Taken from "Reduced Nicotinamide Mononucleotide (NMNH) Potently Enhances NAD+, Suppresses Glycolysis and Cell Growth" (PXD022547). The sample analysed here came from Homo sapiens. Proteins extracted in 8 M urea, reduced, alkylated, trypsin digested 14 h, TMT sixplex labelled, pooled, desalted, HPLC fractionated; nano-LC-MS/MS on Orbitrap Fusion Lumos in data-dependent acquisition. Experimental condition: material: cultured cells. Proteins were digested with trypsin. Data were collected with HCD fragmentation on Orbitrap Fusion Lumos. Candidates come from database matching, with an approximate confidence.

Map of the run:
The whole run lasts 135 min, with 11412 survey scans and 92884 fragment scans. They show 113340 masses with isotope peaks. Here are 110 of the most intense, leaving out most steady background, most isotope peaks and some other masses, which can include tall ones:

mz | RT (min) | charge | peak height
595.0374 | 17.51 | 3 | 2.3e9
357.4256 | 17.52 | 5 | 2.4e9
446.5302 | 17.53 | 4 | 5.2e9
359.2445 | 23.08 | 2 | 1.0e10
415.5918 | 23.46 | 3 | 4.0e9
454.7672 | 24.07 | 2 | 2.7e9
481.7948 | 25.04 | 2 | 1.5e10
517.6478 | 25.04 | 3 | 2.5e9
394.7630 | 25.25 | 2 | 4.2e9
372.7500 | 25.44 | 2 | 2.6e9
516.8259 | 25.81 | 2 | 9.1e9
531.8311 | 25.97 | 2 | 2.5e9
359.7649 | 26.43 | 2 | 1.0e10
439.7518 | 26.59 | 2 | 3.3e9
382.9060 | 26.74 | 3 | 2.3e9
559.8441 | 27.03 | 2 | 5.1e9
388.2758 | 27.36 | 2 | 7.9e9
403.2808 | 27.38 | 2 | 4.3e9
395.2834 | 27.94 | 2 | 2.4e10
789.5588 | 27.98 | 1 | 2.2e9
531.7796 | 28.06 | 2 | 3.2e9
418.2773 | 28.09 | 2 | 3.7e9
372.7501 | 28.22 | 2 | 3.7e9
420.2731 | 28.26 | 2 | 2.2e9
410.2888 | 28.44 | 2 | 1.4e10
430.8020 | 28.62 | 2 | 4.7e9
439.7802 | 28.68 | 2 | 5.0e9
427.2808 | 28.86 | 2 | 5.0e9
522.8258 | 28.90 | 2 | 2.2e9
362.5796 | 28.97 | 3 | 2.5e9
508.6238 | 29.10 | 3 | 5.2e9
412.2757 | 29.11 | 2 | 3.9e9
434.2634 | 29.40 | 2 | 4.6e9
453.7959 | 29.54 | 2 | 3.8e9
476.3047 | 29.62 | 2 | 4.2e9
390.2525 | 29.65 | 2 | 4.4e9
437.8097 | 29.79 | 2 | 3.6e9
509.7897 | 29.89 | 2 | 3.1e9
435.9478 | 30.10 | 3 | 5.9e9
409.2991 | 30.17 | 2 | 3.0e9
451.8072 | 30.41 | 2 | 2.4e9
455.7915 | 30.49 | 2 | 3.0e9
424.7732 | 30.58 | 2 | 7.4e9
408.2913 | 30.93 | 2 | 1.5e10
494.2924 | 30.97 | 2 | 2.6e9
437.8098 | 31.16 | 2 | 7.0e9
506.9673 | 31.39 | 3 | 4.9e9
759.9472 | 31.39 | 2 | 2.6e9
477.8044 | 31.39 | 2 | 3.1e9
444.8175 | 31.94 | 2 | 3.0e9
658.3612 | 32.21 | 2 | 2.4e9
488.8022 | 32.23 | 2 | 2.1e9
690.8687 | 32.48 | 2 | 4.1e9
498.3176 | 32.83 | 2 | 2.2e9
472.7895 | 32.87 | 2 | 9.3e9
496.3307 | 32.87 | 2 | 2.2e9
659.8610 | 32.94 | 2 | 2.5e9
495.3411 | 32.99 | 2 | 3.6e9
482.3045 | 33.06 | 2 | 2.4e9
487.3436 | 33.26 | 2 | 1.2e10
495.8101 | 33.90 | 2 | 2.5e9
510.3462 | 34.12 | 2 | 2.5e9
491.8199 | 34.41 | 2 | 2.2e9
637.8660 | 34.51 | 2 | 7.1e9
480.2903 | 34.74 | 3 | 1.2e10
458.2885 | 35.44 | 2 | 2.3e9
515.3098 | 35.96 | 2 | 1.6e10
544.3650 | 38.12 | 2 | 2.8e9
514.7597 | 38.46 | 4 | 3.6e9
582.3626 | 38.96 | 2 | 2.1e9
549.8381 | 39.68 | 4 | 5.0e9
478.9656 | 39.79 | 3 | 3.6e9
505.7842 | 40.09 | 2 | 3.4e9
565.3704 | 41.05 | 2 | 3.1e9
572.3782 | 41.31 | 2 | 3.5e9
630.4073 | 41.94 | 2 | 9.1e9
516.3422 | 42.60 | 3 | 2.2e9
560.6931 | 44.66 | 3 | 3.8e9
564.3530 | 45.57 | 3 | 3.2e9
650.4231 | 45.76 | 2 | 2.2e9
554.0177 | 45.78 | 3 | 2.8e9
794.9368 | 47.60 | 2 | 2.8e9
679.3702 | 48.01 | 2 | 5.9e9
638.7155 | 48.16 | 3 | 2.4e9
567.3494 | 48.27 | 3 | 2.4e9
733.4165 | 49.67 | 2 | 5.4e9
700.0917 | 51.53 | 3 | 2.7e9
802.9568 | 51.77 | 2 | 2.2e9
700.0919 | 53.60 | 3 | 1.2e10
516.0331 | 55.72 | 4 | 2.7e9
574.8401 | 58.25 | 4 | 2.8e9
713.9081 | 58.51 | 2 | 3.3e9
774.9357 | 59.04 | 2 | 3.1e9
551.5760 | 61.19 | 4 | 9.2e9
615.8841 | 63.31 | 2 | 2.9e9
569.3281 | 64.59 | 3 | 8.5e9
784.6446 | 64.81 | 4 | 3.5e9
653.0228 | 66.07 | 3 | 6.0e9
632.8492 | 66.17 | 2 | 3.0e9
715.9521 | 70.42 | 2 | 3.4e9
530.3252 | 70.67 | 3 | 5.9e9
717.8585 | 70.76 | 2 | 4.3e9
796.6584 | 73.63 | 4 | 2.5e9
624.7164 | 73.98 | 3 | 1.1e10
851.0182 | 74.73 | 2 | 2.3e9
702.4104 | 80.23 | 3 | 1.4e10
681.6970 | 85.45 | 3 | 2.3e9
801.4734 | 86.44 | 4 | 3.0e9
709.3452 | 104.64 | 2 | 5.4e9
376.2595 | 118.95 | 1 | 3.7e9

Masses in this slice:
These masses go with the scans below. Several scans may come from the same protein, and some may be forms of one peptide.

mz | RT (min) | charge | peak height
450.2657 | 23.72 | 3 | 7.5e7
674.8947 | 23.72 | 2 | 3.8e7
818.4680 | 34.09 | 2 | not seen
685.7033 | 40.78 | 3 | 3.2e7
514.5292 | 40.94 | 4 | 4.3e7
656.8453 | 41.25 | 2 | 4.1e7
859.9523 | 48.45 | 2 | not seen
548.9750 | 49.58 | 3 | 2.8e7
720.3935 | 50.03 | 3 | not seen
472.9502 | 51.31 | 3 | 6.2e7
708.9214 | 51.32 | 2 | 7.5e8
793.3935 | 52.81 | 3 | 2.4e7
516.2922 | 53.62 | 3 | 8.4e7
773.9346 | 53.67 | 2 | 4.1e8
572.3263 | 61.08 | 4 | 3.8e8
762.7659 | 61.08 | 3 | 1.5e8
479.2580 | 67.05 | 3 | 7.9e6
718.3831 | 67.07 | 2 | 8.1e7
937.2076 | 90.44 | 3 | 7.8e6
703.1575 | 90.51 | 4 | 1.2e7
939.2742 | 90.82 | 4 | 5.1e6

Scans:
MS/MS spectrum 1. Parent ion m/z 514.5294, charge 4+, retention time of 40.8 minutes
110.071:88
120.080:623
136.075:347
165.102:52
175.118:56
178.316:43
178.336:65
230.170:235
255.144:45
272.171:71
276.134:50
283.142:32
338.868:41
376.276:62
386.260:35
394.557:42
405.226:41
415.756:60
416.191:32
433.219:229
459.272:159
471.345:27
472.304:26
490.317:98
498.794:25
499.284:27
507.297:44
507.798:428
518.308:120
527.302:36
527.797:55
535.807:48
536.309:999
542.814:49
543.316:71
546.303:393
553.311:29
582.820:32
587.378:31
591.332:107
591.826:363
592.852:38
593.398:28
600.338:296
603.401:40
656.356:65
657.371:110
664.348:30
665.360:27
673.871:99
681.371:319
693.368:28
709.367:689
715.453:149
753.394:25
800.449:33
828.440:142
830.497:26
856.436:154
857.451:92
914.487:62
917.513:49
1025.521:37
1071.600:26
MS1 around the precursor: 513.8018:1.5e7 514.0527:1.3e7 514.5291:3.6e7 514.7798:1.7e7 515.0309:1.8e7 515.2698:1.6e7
Putative peptide: RFELYFQGPSSNK(+229.16)PR (confidence 99%)
Annotated peaks:
175.118 → y1
272.171 → y2
830.497 → y5
415.756 → y5++
459.272 → y6++
507.798 → y7++
338.868 → y7+++
536.309 → y8++
600.338 → y9++
673.871 → y10++
433.219 → b3
546.303 → b4
709.367 → b5
856.436 → b6
255.144 → y2-NH3
498.794 → y7-H2O++
499.284 → y7-NH3++
527.302 → y8-H2O++
527.797 → y8-NH3++
591.332 → y9-H2O++
591.826 → y9-NH3++
665.360 → y10-NH3++
416.191 → b3-NH3
405.226 → a3
518.308 → a4
681.371 → a5
828.440 → a6
276.134 → internal-FQ
283.142 → internal-QGP
472.304 → internal-NK(+229.16)
120.080 → imm. F
136.075 → imm. Y
230.170 → cleaved tag

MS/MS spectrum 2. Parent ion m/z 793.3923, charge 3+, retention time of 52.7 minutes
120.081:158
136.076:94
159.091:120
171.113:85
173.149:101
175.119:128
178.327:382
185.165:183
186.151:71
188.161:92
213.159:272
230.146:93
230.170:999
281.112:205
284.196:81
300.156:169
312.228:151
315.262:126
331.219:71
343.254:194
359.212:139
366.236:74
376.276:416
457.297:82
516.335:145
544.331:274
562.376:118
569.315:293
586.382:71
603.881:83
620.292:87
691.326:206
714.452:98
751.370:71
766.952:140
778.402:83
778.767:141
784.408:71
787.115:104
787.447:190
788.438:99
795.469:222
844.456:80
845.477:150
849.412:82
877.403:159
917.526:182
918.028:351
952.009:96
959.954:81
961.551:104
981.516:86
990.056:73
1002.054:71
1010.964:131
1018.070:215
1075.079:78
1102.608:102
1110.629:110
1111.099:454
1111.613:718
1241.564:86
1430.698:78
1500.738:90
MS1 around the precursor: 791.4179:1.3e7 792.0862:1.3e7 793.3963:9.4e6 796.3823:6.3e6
Putative peptide: (+229.16)-ETC(+57.02)AWFTDNYEQARK(+229.16) via the M+1 peak (confidence 98%)
Annotated peaks:
376.276 → y1
366.236 → y4++
569.315 → y7++
1500.738 → y10
359.212 → b1
620.292 → b3
691.326 → b4
877.403 → b5
586.382 → y3-NH3
714.452 → y4-NH3
331.219 → a1
849.412 → a5
120.081 → imm. F
136.076 → imm. Y
159.091 → imm. W
230.170 → cleaved tag

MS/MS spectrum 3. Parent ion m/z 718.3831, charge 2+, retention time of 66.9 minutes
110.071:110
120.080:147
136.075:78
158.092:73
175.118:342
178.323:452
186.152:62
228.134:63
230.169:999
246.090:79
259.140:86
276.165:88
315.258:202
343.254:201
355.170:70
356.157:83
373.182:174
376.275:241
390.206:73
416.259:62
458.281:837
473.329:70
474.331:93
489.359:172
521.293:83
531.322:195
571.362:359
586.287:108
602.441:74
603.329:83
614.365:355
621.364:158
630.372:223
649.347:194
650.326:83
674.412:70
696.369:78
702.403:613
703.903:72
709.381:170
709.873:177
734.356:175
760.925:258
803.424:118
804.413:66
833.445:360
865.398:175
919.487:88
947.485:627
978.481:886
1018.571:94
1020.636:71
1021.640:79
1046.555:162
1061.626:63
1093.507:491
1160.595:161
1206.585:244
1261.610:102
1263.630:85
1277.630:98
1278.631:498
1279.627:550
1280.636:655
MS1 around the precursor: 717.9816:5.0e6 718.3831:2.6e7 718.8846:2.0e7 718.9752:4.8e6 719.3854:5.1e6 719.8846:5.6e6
Putative peptide: (+229.16)-LDLMMNVNTR (confidence 99%)
Annotated peaks:
175.118 → y1
276.165 → y2
390.206 → y3
734.356 → y6
865.398 → y7
978.481 → y8
1093.507 → y9
343.254 → b1
458.281 → b2
571.362 → b3
702.403 → b4
833.445 → b5
947.485 → b6
1046.555 → b7
1160.595 → b8
158.092 → y1-NH3
259.140 → y2-NH3
373.182 → y3-NH3
586.287 → y5-NH3
315.258 → a1
674.412 → a4
919.487 → a6
709.381 → precursor-H2O++
709.873 → precursor-NH3++
246.090 → internal-MN
230.169 → cleaved tag

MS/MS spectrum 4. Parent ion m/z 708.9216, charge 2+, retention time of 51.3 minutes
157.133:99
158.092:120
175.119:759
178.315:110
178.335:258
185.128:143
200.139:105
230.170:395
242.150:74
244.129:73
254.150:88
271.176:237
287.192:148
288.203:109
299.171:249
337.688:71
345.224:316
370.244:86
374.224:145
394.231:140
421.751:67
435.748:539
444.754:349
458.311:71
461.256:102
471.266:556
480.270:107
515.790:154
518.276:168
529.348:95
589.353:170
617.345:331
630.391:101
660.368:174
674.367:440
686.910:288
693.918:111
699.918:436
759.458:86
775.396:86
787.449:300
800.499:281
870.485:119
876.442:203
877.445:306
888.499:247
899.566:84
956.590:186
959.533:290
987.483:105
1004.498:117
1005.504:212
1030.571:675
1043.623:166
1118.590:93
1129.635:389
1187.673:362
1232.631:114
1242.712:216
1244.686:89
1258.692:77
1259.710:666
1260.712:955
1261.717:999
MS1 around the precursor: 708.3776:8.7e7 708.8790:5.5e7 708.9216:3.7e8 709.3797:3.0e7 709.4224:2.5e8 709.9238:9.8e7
Putative peptide: (+229.16)-GSSGVGLTAAVLR (confidence 99%)
Annotated peaks:
175.119 → y1
288.203 → y2
458.311 → y4
529.348 → y5
630.391 → y6
800.499 → y8
899.566 → y9
956.590 → y10
1043.623 → y11
287.192 → b1
374.224 → b2
461.256 → b3
518.276 → b4
617.345 → b5
674.367 → b6
787.449 → b7
888.499 → b8
959.533 → b9
1030.571 → b10
1129.635 → b11
1242.712 → b12
158.092 → y1-NH3
271.176 → y2-NH3
370.244 → y3-NH3
870.485 → b8-H2O
589.353 → a5
759.458 → a7
699.918 → precursor-H2O++
242.150 → internal-AAV
244.129 → internal-SGV
230.170 → cleaved tag

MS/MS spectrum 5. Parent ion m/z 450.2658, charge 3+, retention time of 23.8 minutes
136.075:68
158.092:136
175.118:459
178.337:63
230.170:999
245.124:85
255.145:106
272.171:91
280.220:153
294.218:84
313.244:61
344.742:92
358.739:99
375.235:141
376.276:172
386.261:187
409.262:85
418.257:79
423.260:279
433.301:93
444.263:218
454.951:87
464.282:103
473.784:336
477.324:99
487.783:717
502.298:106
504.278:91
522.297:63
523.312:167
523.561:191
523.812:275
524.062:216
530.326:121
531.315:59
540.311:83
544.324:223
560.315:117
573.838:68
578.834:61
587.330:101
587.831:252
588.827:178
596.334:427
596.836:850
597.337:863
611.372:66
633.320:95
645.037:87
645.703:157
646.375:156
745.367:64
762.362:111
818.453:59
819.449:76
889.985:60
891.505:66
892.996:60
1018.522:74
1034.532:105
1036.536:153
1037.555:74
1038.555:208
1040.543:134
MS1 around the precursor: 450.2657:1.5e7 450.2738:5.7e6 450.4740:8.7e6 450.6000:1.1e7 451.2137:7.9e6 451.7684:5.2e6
Putative peptide: (+229.16)-K(+229.16)EEELSR (confidence 99%)
Annotated peaks:
175.118 → y1
375.235 → y3
504.278 → y4
633.320 → y5
762.362 → y6
294.218 → b1++
358.739 → b2++
423.260 → b3++
487.783 → b4++
544.324 → b5++
158.092 → y1-NH3
245.124 → y2-NH3
578.834 → b6-H2O++
444.263 → precursor-H2O+++
230.170 → cleaved tag

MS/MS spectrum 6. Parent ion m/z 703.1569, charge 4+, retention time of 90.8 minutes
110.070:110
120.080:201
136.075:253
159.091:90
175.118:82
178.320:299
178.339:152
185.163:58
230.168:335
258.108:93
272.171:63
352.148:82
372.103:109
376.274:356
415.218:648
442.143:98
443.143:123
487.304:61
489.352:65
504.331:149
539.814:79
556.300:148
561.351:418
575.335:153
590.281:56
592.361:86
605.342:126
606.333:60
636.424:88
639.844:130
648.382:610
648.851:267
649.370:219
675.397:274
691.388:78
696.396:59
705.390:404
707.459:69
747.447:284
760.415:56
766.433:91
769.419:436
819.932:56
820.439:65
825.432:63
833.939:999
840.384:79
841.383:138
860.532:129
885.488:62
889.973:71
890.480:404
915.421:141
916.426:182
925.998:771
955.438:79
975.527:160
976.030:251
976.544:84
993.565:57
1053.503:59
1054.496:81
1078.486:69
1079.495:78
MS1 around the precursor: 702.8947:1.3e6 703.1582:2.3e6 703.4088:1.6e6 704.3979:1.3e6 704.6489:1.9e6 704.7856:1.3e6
Putative peptide: (+229.16)-YVNK(+229.16)DMSIQELAVLVSGQK(+229.16) (confidence 99%)
Annotated peaks:
376.274 → y1
504.331 → y2
561.351 → y3
648.382 → y4
747.447 → y5
860.532 → y6
606.333 → b3
539.814 → b5++
648.851 → b7++
705.390 → b8++
769.419 → b9++
833.939 → b10++
890.480 → b11++
925.998 → b12++
975.527 → b13++
487.304 → y2-NH3
639.844 → b7-H2O++
760.415 → b9-H2O++
825.432 → b10-NH3++
258.108 → internal-QE
136.075 → imm. Y
230.168 → cleaved tag
976.030 → b13++ isotope

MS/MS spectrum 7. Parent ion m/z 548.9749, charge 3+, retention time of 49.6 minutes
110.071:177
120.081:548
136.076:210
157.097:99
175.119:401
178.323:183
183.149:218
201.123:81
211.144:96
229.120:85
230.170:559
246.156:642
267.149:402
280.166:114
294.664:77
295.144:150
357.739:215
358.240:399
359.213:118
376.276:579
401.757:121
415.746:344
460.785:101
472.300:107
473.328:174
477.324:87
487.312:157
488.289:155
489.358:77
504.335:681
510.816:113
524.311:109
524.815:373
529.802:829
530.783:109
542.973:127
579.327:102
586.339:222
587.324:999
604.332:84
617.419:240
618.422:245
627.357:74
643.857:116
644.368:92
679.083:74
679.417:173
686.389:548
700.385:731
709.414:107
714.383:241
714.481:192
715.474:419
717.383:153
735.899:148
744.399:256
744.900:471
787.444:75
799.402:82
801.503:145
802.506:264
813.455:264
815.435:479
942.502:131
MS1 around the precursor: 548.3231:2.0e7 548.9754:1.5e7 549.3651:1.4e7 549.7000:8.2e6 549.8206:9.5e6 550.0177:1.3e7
Putative peptide: (+229.16)-ELDVEVSRLEAR (confidence 99%)
Annotated peaks:
175.119 → y1
246.156 → y2
415.746 → y7++
529.802 → y9++
643.857 → y11++
359.213 → b1
472.300 → b2
587.324 → b3
686.389 → b4
815.435 → b5
579.327 → b8++
700.385 → b10++
735.899 → b11++
627.357 → y5-NH3
714.383 → y6-NH3
813.455 → y7-NH3
942.502 → y8-NH3
787.444 → a5
542.973 → precursor-H2O+++
201.123 → internal-LD-CO
229.120 → internal-LD
230.170 → cleaved tag

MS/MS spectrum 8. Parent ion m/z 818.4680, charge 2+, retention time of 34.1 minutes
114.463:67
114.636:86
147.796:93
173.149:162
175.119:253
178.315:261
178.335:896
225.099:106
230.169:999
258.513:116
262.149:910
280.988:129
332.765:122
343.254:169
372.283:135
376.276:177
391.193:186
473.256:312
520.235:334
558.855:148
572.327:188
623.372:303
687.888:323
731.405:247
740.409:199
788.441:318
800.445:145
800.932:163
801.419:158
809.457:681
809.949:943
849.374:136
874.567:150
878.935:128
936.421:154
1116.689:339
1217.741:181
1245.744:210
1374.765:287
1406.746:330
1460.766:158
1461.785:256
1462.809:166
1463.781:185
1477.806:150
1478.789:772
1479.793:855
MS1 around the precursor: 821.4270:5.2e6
Putative peptide: (+229.16)-LK(+229.16)SSLEEESR (confidence 99%)
Annotated peaks:
175.119 → y1
262.149 → y2
391.193 → y3
520.235 → y4
849.374 → y7
936.421 → y8
343.254 → b1
874.567 → b4
1116.689 → b6
558.855 → b6++
1245.744 → b7
623.372 → b7++
1374.765 → b8
687.888 → b8++
1461.785 → b9
731.405 → b9++
1217.741 → a7
809.457 → precursor-H2O++
809.949 → precursor-NH3++
230.169 → cleaved tag

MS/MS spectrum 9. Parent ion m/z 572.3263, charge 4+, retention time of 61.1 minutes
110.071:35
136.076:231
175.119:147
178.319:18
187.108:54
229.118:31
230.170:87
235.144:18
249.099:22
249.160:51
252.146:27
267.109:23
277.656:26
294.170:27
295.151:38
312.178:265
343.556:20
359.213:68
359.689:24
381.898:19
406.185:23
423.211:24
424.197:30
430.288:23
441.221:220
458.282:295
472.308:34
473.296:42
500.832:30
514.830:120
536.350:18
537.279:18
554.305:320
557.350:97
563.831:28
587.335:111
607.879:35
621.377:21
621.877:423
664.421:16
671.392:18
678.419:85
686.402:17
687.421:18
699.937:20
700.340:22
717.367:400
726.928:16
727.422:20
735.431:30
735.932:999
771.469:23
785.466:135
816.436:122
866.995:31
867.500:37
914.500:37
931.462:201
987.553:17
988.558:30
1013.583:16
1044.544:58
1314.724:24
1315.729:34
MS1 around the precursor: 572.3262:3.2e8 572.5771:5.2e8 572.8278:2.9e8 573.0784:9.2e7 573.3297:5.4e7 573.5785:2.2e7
Putative peptide: (+229.16)-EVVNK(+229.16)DVLDVYIEHR (confidence 99%)
Annotated peaks:
175.119 → y1
312.178 → y2
441.221 → y3
554.305 → y4
277.656 → y4++
717.367 → y5
816.436 → y6
931.462 → y7
1044.544 → y8
359.213 → b1
458.282 → b2
557.350 → b3
671.392 → b4
514.830 → b5++
621.877 → b7++
678.419 → b8++
735.932 → b9++
785.466 → b10++
866.995 → b11++
294.170 → y2-H2O
295.151 → y2-NH3
423.211 → y3-H2O
424.197 → y3-NH3
537.279 → y4-NH3
700.340 → y5-NH3
563.831 → b6-NH3++
726.928 → b9-H2O++
727.422 → b9-NH3++
430.288 → a2
229.118 → internal-LD
249.099 → internal-EH-H2O
267.109 → internal-EH
472.308 → internal-NK(+229.16)
473.296 → internal-K(+229.16)D
587.335 → internal-NK(+229.16)D
686.402 → internal-VNK(+229.16)D
110.071 → imm. H
136.076 → imm. Y
230.170 → cleaved tag
867.500 → b11++ isotope

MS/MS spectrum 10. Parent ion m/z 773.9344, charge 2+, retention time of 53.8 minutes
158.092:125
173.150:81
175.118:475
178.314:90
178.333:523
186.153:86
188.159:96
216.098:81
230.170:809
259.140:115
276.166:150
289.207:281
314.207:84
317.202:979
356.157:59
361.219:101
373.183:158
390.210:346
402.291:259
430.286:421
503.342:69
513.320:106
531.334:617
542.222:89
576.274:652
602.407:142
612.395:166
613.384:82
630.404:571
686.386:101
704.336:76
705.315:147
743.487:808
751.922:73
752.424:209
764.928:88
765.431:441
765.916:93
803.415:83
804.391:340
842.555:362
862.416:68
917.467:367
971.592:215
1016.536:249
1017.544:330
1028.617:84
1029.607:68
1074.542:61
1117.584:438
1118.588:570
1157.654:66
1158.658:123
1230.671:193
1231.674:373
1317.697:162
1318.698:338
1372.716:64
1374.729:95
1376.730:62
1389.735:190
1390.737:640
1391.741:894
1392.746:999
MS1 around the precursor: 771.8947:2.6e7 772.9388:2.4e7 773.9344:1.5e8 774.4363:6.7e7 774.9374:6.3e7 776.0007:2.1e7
Putative peptide: (+229.16)-SITVLVEGENTR (confidence 99%)
Annotated peaks:
175.118 → y1
276.166 → y2
390.210 → y3
576.274 → y5
705.315 → y6
804.391 → y7
917.467 → y8
1016.536 → y9
1117.584 → y10
1230.671 → y11
317.202 → b1
430.286 → b2
531.334 → b3
630.404 → b4
743.487 → b5
842.555 → b6
971.592 → b7
1028.617 → b8
1157.654 → b9
158.092 → y1-NH3
259.140 → y2-NH3
373.183 → y3-NH3
513.320 → b3-H2O
612.395 → b4-H2O
289.207 → a1
402.291 → a2
503.342 → a3
602.407 → a4
764.928 → precursor-H2O++
216.098 → internal-NT
314.207 → internal-ITV
230.170 → cleaved tag
1118.588 → y10 isotope

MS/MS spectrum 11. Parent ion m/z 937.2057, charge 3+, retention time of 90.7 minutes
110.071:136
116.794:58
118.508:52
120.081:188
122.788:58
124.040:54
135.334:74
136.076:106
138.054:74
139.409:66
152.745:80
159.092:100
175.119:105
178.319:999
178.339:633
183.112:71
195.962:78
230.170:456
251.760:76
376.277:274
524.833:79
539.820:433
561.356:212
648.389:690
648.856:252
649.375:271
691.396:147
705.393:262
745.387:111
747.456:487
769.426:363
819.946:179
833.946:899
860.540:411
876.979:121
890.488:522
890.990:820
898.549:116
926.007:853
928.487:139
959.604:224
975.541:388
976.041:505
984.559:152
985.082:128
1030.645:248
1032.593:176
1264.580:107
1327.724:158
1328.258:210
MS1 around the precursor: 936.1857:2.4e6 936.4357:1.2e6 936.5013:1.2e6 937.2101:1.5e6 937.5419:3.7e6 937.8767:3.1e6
The same neutral mass as scan 6, in a different charge state and at about the same time. Shared peaks include that scan's b11++, b12++, b13++, y1, y3, y4, y5 and y6.
Putative peptide: (+229.16)-YVNK(+229.16)DMSIQELAVLVSGQK(+229.16) (confidence 99%)
Annotated peaks:
376.277 → y1
561.356 → y3
648.389 → y4
747.456 → y5
860.540 → y6
959.604 → y7
1030.645 → y8
539.820 → b5++
648.856 → b7++
705.393 → b8++
769.426 → b9++
833.946 → b10++
890.488 → b11++
926.007 → b12++
975.541 → b13++
136.076 → imm. Y
230.170 → cleaved tag
890.990 → b11++ isotope
976.041 → b13++ isotope

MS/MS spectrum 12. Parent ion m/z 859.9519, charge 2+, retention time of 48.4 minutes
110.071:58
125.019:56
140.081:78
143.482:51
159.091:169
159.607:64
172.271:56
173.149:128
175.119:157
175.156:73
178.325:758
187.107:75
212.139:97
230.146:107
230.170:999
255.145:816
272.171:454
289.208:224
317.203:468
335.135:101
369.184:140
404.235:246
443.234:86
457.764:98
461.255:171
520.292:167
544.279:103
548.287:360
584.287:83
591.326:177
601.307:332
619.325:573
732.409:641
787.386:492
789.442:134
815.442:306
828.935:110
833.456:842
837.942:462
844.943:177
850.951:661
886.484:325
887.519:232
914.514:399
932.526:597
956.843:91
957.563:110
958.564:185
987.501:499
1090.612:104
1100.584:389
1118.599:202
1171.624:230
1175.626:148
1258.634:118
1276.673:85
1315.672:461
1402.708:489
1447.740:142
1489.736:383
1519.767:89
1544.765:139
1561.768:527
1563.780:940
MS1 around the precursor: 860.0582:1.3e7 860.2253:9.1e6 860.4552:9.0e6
Putative peptide: (+229.16)-SSGSALTVWGTGNPR (confidence 99%)
Annotated peaks:
175.119 → y1
272.171 → y2
443.234 → y4
544.279 → y5
601.307 → y6
787.386 → y7
987.501 → y9
1100.584 → y10
1171.624 → y11
1315.672 → y13
1402.708 → y14
317.203 → b1
404.235 → b2
461.255 → b3
548.287 → b4
619.325 → b5
732.409 → b6
833.456 → b7
932.526 → b8
1118.599 → b9
1175.626 → b10
1276.673 → b11
1447.740 → b13
255.145 → y2-NH3
369.184 → y3-NH3
815.442 → b7-H2O
914.514 → b8-H2O
289.208 → a1
520.292 → a4
591.326 → a5
1090.612 → a9
850.951 → precursor-H2O++
159.091 → imm. W
230.170 → cleaved tag

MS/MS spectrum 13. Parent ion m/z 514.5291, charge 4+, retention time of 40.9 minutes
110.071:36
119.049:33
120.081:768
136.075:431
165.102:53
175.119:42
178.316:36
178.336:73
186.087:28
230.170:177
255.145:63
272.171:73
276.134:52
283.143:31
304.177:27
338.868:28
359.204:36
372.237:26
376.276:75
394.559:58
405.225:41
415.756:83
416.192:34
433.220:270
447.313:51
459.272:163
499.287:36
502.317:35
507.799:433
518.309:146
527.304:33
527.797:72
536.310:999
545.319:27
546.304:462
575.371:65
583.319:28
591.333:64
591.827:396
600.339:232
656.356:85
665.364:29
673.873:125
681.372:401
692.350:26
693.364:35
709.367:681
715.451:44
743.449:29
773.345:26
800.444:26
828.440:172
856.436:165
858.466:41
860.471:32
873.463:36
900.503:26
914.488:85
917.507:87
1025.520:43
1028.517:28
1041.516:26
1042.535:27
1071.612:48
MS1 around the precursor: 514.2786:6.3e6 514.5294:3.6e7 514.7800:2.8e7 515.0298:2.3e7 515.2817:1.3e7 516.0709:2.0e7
Same precursor as scan 1 and at about the same time. The peaks in common include scan 1's y2, y5++, y6++, y7++, y7+++, y8++, y9++ and y10++.
Putative peptide: RFELYFQGPSSNK(+229.16)PR (confidence 99%)
Annotated peaks:
175.119 → y1
272.171 → y2
372.237 → y4++
415.756 → y5++
459.272 → y6++
507.799 → y7++
338.868 → y7+++
1071.612 → y8
536.310 → y8++
600.339 → y9++
673.873 → y10++
304.177 → b2
433.220 → b3
546.304 → b4
709.367 → b5
856.436 → b6
1041.516 → b8
255.145 → y2-NH3
900.503 → y6-NH3
499.287 → y7-NH3++
527.304 → y8-H2O++
527.797 → y8-NH3++
591.333 → y9-H2O++
591.827 → y9-NH3++
665.364 → y10-NH3++
416.192 → b3-NH3
405.225 → a3
518.309 → a4
681.372 → a5
828.440 → a6
186.087 → internal-QG
276.134 → internal-FQ
120.081 → imm. F
136.075 → imm. Y
230.170 → cleaved tag

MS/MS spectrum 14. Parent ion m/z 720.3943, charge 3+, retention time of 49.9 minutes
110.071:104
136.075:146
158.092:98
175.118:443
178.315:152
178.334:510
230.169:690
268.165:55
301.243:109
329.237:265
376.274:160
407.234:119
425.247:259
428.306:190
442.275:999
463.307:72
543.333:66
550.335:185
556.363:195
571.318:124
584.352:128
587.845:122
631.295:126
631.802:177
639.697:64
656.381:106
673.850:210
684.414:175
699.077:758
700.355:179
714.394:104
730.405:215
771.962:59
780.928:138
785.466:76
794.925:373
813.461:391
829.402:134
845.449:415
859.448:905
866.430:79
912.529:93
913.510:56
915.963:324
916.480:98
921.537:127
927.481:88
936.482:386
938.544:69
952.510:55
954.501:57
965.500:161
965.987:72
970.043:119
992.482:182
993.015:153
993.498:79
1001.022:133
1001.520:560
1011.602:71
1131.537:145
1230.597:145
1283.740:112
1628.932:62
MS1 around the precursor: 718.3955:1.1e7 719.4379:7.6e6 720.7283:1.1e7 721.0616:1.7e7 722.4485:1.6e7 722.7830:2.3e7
Putative peptide: (+229.16)-VVQQEVVRYEEEPGLR (confidence 99%)
Annotated peaks:
175.118 → y1
442.275 → y4
571.318 → y5
700.355 → y6
829.402 → y7
673.850 → y11++
866.430 → y14++
915.963 → y15++
329.237 → b1
428.306 → b2
556.363 → b3
684.414 → b4
813.461 → b5
912.529 → b6
1011.602 → b7
584.352 → b8++
730.405 → b10++
794.925 → b11++
859.448 → b12++
936.482 → b14++
993.015 → b15++
158.092 → y1-NH3
425.247 → y4-NH3
1131.537 → y9-NH3
1230.597 → y10-NH3
927.481 → b14-H2O++
301.243 → a1
785.466 → a5
714.394 → precursor-H2O+++
268.165 → internal-PGL
136.075 → imm. Y
230.169 → cleaved tag

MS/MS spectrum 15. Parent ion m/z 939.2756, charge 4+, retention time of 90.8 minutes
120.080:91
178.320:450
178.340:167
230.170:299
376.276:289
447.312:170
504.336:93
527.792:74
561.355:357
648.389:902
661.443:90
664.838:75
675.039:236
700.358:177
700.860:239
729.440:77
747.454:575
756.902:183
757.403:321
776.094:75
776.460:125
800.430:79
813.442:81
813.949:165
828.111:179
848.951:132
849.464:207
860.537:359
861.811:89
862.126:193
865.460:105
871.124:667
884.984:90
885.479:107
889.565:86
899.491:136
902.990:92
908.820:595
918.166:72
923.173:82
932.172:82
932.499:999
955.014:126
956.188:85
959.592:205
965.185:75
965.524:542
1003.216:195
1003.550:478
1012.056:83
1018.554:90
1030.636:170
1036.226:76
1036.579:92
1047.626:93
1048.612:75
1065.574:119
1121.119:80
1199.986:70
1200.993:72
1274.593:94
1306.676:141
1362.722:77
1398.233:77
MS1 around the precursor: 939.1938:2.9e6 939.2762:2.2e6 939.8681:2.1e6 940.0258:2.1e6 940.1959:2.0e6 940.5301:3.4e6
Compared with scan 6, this peptide measures about 944.47 Da heavier. Shared peaks include scan 6's y1, y2, y3, y4, y5 and y6. Moved by the same mass, divided by the ion's charge: scan 6's b5++ to 1012.056 (b13++ here), b11++ to 1362.722 (b19++ here), b12++ to 1398.233 (b20++ here).
Putative peptide: (+229.16)-LTPAQYDRYVNK(+229.16)DMSIQELAVLVSGQK(+229.16) (confidence 90%)
Annotated peaks:
376.276 → y1
504.336 → y2
561.355 → y3
648.389 → y4
747.454 → y5
860.537 → y6
1030.636 → y8
1018.554 → b7
1012.056 → b13++
675.039 → b13+++
828.111 → b17+++
871.124 → b18+++
1362.722 → b19++
908.820 → b19+++
1398.233 → b20++
932.499 → b20+++
965.524 → b21+++
1003.216 → b22+++
1036.226 → b23+++
729.440 → y5-H2O
1003.550 → b13-NH3++
230.170 → cleaved tag

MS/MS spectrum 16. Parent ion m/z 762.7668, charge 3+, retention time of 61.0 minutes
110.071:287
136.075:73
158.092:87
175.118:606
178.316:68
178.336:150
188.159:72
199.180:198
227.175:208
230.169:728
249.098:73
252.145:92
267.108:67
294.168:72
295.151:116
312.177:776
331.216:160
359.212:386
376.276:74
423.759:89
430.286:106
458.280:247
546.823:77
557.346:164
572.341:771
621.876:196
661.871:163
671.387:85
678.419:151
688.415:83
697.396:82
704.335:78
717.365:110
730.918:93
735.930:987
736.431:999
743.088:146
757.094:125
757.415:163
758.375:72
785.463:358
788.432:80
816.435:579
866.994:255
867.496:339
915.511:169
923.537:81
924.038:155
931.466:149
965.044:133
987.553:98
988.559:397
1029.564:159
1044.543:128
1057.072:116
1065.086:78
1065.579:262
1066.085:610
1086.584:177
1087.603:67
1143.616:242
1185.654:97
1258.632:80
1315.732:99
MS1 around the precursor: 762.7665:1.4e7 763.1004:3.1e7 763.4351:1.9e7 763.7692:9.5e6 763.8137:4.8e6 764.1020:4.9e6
The same neutral mass as scan 9, in a different charge state and at about the same time. The peaks in common include that scan's b10++, b11++, y1, y2, y5, y6, y7 and y8.
Putative peptide: (+229.16)-EVVNK(+229.16)DVLDVYIEHR (confidence 99%)
Annotated peaks:
175.118 → y1
312.177 → y2
717.365 → y5
816.435 → y6
931.466 → y7
1044.543 → y8
1143.616 → y9
1258.632 → y10
359.212 → b1
458.280 → b2
557.346 → b3
671.387 → b4
572.341 → b6++
621.876 → b7++
678.419 → b8++
735.930 → b9++
785.463 → b10++
866.994 → b11++
923.537 → b12++
158.092 → y1-NH3
294.168 → y2-H2O
295.151 → y2-NH3
331.216 → a1
430.286 → a2
757.094 → precursor-NH3+++
249.098 → internal-EH-H2O
267.108 → internal-EH
110.071 → imm. H
136.075 → imm. Y
230.169 → cleaved tag
736.431 → b9++ isotope
867.496 → b11++ isotope
924.038 → b12++ isotope

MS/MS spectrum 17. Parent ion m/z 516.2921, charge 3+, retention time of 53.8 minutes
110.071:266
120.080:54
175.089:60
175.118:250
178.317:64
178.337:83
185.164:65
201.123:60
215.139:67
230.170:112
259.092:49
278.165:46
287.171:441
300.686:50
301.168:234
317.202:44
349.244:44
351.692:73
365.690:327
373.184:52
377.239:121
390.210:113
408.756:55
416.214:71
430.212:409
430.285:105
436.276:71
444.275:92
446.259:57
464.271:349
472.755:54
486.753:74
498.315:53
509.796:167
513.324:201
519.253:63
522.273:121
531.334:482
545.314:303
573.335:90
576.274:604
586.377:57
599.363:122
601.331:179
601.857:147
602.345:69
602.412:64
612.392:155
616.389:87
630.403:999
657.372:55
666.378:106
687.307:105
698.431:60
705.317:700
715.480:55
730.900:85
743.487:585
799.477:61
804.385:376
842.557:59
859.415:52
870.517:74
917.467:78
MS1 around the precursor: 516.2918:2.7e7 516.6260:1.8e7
Same neutral mass as scan 10, at another charge and at about the same time. Shared peaks include that scan's b5, b6, y1, y3, y5, y6, y7 and y8.
Putative peptide: (+229.16)-SITVLVEGENTR (confidence 99%)
Annotated peaks:
175.118 → y1
390.210 → y3
519.253 → y4
576.274 → y5
705.317 → y6
804.385 → y7
917.467 → y8
317.202 → b1
430.285 → b2
531.334 → b3
630.403 → b4
743.487 → b5
842.557 → b6
373.184 → y3-NH3
687.307 → y6-H2O
513.324 → b3-H2O
612.392 → b4-H2O
602.412 → a4
201.123 → internal-TV
215.139 → internal-IT
230.170 → cleaved tag

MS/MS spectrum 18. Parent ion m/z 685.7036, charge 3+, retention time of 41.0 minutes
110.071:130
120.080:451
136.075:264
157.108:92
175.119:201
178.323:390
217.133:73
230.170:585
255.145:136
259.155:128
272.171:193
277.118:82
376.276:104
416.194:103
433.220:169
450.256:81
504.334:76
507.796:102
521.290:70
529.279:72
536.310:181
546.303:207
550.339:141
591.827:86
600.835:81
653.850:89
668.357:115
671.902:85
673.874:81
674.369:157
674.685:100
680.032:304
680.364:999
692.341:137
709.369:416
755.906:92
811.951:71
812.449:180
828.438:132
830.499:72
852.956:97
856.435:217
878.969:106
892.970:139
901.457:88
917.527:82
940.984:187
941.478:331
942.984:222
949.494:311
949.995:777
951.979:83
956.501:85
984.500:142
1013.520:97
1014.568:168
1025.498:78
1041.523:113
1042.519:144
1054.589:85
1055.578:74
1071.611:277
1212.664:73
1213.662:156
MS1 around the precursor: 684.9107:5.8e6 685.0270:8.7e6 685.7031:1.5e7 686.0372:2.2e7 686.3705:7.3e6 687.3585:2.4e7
The same neutral mass as scan 1, at another charge and at about the same time. Shared peaks include that scan's b5, b6, y1, y2, y5, y7++, y8++ and y10++.
Putative peptide: RFELYFQGPSSNK(+229.16)PR (confidence 99%)
Annotated peaks:
175.119 → y1
272.171 → y2
830.499 → y5
917.527 → y6
507.796 → y7++
1071.611 → y8
536.310 → y8++
673.874 → y10++
811.951 → y12++
949.995 → y14++
433.220 → b3
546.303 → b4
709.369 → b5
856.435 → b6
984.500 → b7
1041.523 → b8
940.984 → b14++
157.108 → y1-H2O
255.145 → y2-NH3
1054.589 → y8-NH3
591.827 → y9-NH3++
941.478 → y14-NH3++
416.194 → b3-NH3
529.279 → b4-NH3
692.341 → b5-NH3
828.438 → a6
956.501 → a7
1013.520 → a8
680.032 → precursor-NH3+++
277.118 → internal-FE
120.080 → imm. F
136.075 → imm. Y
230.170 → cleaved tag
1042.519 → b8 isotope

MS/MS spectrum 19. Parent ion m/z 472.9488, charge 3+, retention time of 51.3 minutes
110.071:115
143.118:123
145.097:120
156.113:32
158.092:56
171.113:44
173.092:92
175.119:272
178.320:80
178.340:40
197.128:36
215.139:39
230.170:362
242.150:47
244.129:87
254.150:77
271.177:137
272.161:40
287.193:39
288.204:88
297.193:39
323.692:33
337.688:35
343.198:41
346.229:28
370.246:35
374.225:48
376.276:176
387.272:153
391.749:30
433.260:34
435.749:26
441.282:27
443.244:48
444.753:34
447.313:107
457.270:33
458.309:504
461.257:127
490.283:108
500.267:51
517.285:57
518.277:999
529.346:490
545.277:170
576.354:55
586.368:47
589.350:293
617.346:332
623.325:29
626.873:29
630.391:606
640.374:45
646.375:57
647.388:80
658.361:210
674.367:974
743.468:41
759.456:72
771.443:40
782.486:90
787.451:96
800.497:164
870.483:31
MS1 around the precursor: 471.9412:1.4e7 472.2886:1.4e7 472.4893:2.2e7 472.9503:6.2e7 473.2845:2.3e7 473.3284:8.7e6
The same neutral mass as scan 4, in a different charge state and at about the same time. Shared peaks include that scan's b6, b7, y1, y2, y4, y5, y6 and y8.
Putative peptide: (+229.16)-GSSGVGLTAAVLR (confidence 99%)
Annotated peaks:
175.119 → y1
288.204 → y2
387.272 → y3
458.309 → y4
529.346 → y5
630.391 → y6
800.497 → y8
287.193 → b1
374.225 → b2
461.257 → b3
518.277 → b4
617.346 → b5
674.367 → b6
787.451 → b7
158.092 → y1-NH3
271.177 → y2-NH3
370.246 → y3-NH3
441.282 → y4-NH3
782.486 → y8-H2O
391.749 → y8-H2O++
443.244 → b3-H2O
500.267 → b4-H2O
870.483 → b8-H2O
346.229 → a2
433.260 → a3
490.283 → a4
589.350 → a5
646.375 → a6
759.456 → a7
143.118 → internal-GL-CO
145.097 → internal-TA-CO
171.113 → internal-GL
173.092 → internal-TA
197.128 → internal-LT-H2O
215.139 → internal-LT
242.150 → internal-AAV
244.129 → internal-SGV
254.150 → internal-GLT-H2O
272.161 → internal-GLT
343.198 → internal-GLTA
230.170 → cleaved tag

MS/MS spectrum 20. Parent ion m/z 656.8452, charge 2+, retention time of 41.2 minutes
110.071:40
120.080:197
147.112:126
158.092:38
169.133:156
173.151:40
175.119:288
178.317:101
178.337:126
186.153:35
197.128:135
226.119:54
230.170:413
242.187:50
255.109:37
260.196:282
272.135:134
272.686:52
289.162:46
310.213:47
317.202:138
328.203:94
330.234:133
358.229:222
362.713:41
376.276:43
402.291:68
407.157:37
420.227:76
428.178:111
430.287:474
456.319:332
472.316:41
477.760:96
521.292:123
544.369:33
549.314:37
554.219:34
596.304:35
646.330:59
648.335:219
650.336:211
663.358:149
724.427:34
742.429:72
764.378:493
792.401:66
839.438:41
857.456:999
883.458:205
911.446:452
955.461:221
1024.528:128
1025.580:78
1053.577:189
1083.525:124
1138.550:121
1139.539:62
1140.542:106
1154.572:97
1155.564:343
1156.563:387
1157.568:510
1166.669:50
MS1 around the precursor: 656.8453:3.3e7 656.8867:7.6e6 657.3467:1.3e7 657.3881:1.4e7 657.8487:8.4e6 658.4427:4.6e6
Putative peptide: (+229.16)-QYENFINR (confidence 99%)
Annotated peaks:
175.119 → y1
289.162 → y2
549.314 → y4
663.358 → y5
792.401 → y6
955.461 → y7
358.229 → b1
521.292 → b2
650.336 → b3
764.378 → b4
911.446 → b5
1024.528 → b6
158.092 → y1-NH3
272.135 → y2-NH3
646.330 → y5-NH3
330.234 → a1
648.335 → precursor-NH3++
407.157 → internal-YEN
120.080 → imm. F
230.170 → cleaved tag

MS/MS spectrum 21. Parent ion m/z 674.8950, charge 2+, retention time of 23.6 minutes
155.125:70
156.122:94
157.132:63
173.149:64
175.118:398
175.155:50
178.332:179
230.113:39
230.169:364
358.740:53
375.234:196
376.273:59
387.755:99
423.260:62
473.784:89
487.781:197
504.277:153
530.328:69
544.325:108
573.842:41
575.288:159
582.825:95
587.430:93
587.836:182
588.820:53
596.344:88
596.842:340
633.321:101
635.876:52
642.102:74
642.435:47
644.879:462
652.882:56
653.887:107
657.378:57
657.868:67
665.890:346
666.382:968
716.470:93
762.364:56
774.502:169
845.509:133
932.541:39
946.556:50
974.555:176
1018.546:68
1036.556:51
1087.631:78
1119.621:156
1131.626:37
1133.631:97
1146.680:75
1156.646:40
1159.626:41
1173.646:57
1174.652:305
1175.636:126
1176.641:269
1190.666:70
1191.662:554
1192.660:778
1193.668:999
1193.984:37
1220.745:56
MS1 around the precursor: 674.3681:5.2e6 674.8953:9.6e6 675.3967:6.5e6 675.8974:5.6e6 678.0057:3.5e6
Same neutral mass as scan 5, at another charge and at about the same time. The peaks in common include that scan's b4++, b5++, y1, y3, y4, y5 and y6.
Putative peptide: (+229.16)-K(+229.16)EEELSR (confidence 99%)
Annotated peaks:
175.118 → y1
375.234 → y3
504.277 → y4
633.321 → y5
762.364 → y6
587.430 → b1
716.470 → b2
845.509 → b3
974.555 → b4
487.781 → b4++
1087.631 → b5
544.325 → b5++
1174.652 → b6
587.836 → b6++
1156.646 → b6-H2O
946.556 → a4
1146.680 → a6
665.890 → precursor-H2O++
666.382 → precursor-NH3++
230.169 → cleaved tag

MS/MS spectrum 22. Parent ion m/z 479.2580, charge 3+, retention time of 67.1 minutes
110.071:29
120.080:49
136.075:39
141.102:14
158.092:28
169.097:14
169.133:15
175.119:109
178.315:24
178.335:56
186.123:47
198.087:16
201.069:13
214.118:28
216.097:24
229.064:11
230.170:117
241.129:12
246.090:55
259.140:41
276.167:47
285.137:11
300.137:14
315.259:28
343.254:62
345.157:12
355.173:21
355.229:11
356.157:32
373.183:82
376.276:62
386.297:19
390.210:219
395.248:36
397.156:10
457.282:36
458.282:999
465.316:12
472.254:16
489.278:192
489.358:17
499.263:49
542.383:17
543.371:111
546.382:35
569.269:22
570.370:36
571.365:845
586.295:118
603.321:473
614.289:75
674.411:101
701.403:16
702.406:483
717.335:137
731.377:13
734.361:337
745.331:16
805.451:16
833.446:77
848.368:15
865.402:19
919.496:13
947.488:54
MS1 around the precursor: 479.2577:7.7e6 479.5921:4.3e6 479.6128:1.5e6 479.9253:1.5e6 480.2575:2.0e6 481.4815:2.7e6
Same neutral mass as scan 3, at another charge and at about the same time. Recurring here: that scan's b4, b5, b6, y1, y2, y3, y6 and y7.
Putative peptide: (+229.16)-LDLMMNVNTR (confidence 99%)
Annotated peaks:
175.119 → y1
276.167 → y2
390.210 → y3
489.278 → y4
603.321 → y5
734.361 → y6
865.402 → y7
343.254 → b1
458.282 → b2
571.365 → b3
702.406 → b4
833.446 → b5
947.488 → b6
158.092 → y1-NH3
259.140 → y2-NH3
373.183 → y3-NH3
472.254 → y4-NH3
586.295 → y5-NH3
717.335 → y6-NH3
848.368 → y7-NH3
315.259 → a1
543.371 → a3
674.411 → a4
805.451 → a5
919.496 → a6
186.123 → internal-NV-CO
198.087 → internal-NT-H2O
214.118 → internal-NV
216.097 → internal-NT
246.090 → internal-MN
345.157 → internal-MNV
230.170 → cleaved tag

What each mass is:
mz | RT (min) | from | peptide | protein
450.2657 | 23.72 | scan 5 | (+229.16)-K(+229.16)EEELSR | PPL (or a close relative)
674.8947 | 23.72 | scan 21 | (+229.16)-K(+229.16)EEELSR | PPL (or a close relative)
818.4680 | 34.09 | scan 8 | (+229.16)-LK(+229.16)SSLEEESR | PPL
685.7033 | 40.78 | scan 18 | RFELYFQGPSSNK(+229.16)PR | MCM7
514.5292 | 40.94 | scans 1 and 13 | RFELYFQGPSSNK(+229.16)PR | MCM7
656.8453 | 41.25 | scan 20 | (+229.16)-QYENFINR | PPL
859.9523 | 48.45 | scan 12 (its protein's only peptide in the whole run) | (+229.16)-SSGSALTVWGTGNPR | GFUS (rests on one peptide)
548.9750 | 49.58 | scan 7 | (+229.16)-ELDVEVSRLEAR | PPL
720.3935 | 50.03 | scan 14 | (+229.16)-VVQQEVVRYEEEPGLR | PPL
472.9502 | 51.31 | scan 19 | (+229.16)-GSSGVGLTAAVLR | MCM7
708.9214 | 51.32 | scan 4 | (+229.16)-GSSGVGLTAAVLR | MCM7
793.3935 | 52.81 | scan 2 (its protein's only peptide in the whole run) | (+229.16)-ETC(+57.02)AWFTDNYEQARK(+229.16) via the M+1 peak | GFUS (rests on one peptide)
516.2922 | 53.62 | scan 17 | (+229.16)-SITVLVEGENTR | MCM7
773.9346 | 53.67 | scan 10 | (+229.16)-SITVLVEGENTR | MCM7
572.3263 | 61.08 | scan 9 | (+229.16)-EVVNK(+229.16)DVLDVYIEHR | MCM7
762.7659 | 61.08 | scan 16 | (+229.16)-EVVNK(+229.16)DVLDVYIEHR | MCM7
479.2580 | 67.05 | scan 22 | (+229.16)-LDLMMNVNTR | HSDL2
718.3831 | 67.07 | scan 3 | (+229.16)-LDLMMNVNTR | HSDL2
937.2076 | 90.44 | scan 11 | (+229.16)-YVNK(+229.16)DMSIQELAVLVSGQK(+229.16) | PPL
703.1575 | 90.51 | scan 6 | (+229.16)-YVNK(+229.16)DMSIQELAVLVSGQK(+229.16) | PPL
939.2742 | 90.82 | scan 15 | (+229.16)-LTPAQYDRYVNK(+229.16)DMSIQELAVLVSGQK(+229.16) | PPL

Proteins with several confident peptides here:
- Scans 1, 4, 9, 10, 13, 16, 17, 18 and 19: 4 peptides of DNA replication licensing factor MCM7 (MCM7, P33993). These scans cover residues 92-106, 133-147, 252-263 and 408-420 of its 719 residues.
- Scans 2 and 12: 2 peptides of GDP-L-fucose synthase (GFUS, Q13630). These scans cover residues 200-214 and 307-321 of its 321 residues.
- Scans 5, 6, 7, 8, 11, 14, 15, 20 and 21: 7 peptides of Periplakin (PPL, O60437). These scans cover residues 254-261, 1339-1345, 1350-1365, 1519-1528, 1532-1543 and 1730-1756 of its 1756 residues. 1 of the peptides could also come from a close relative.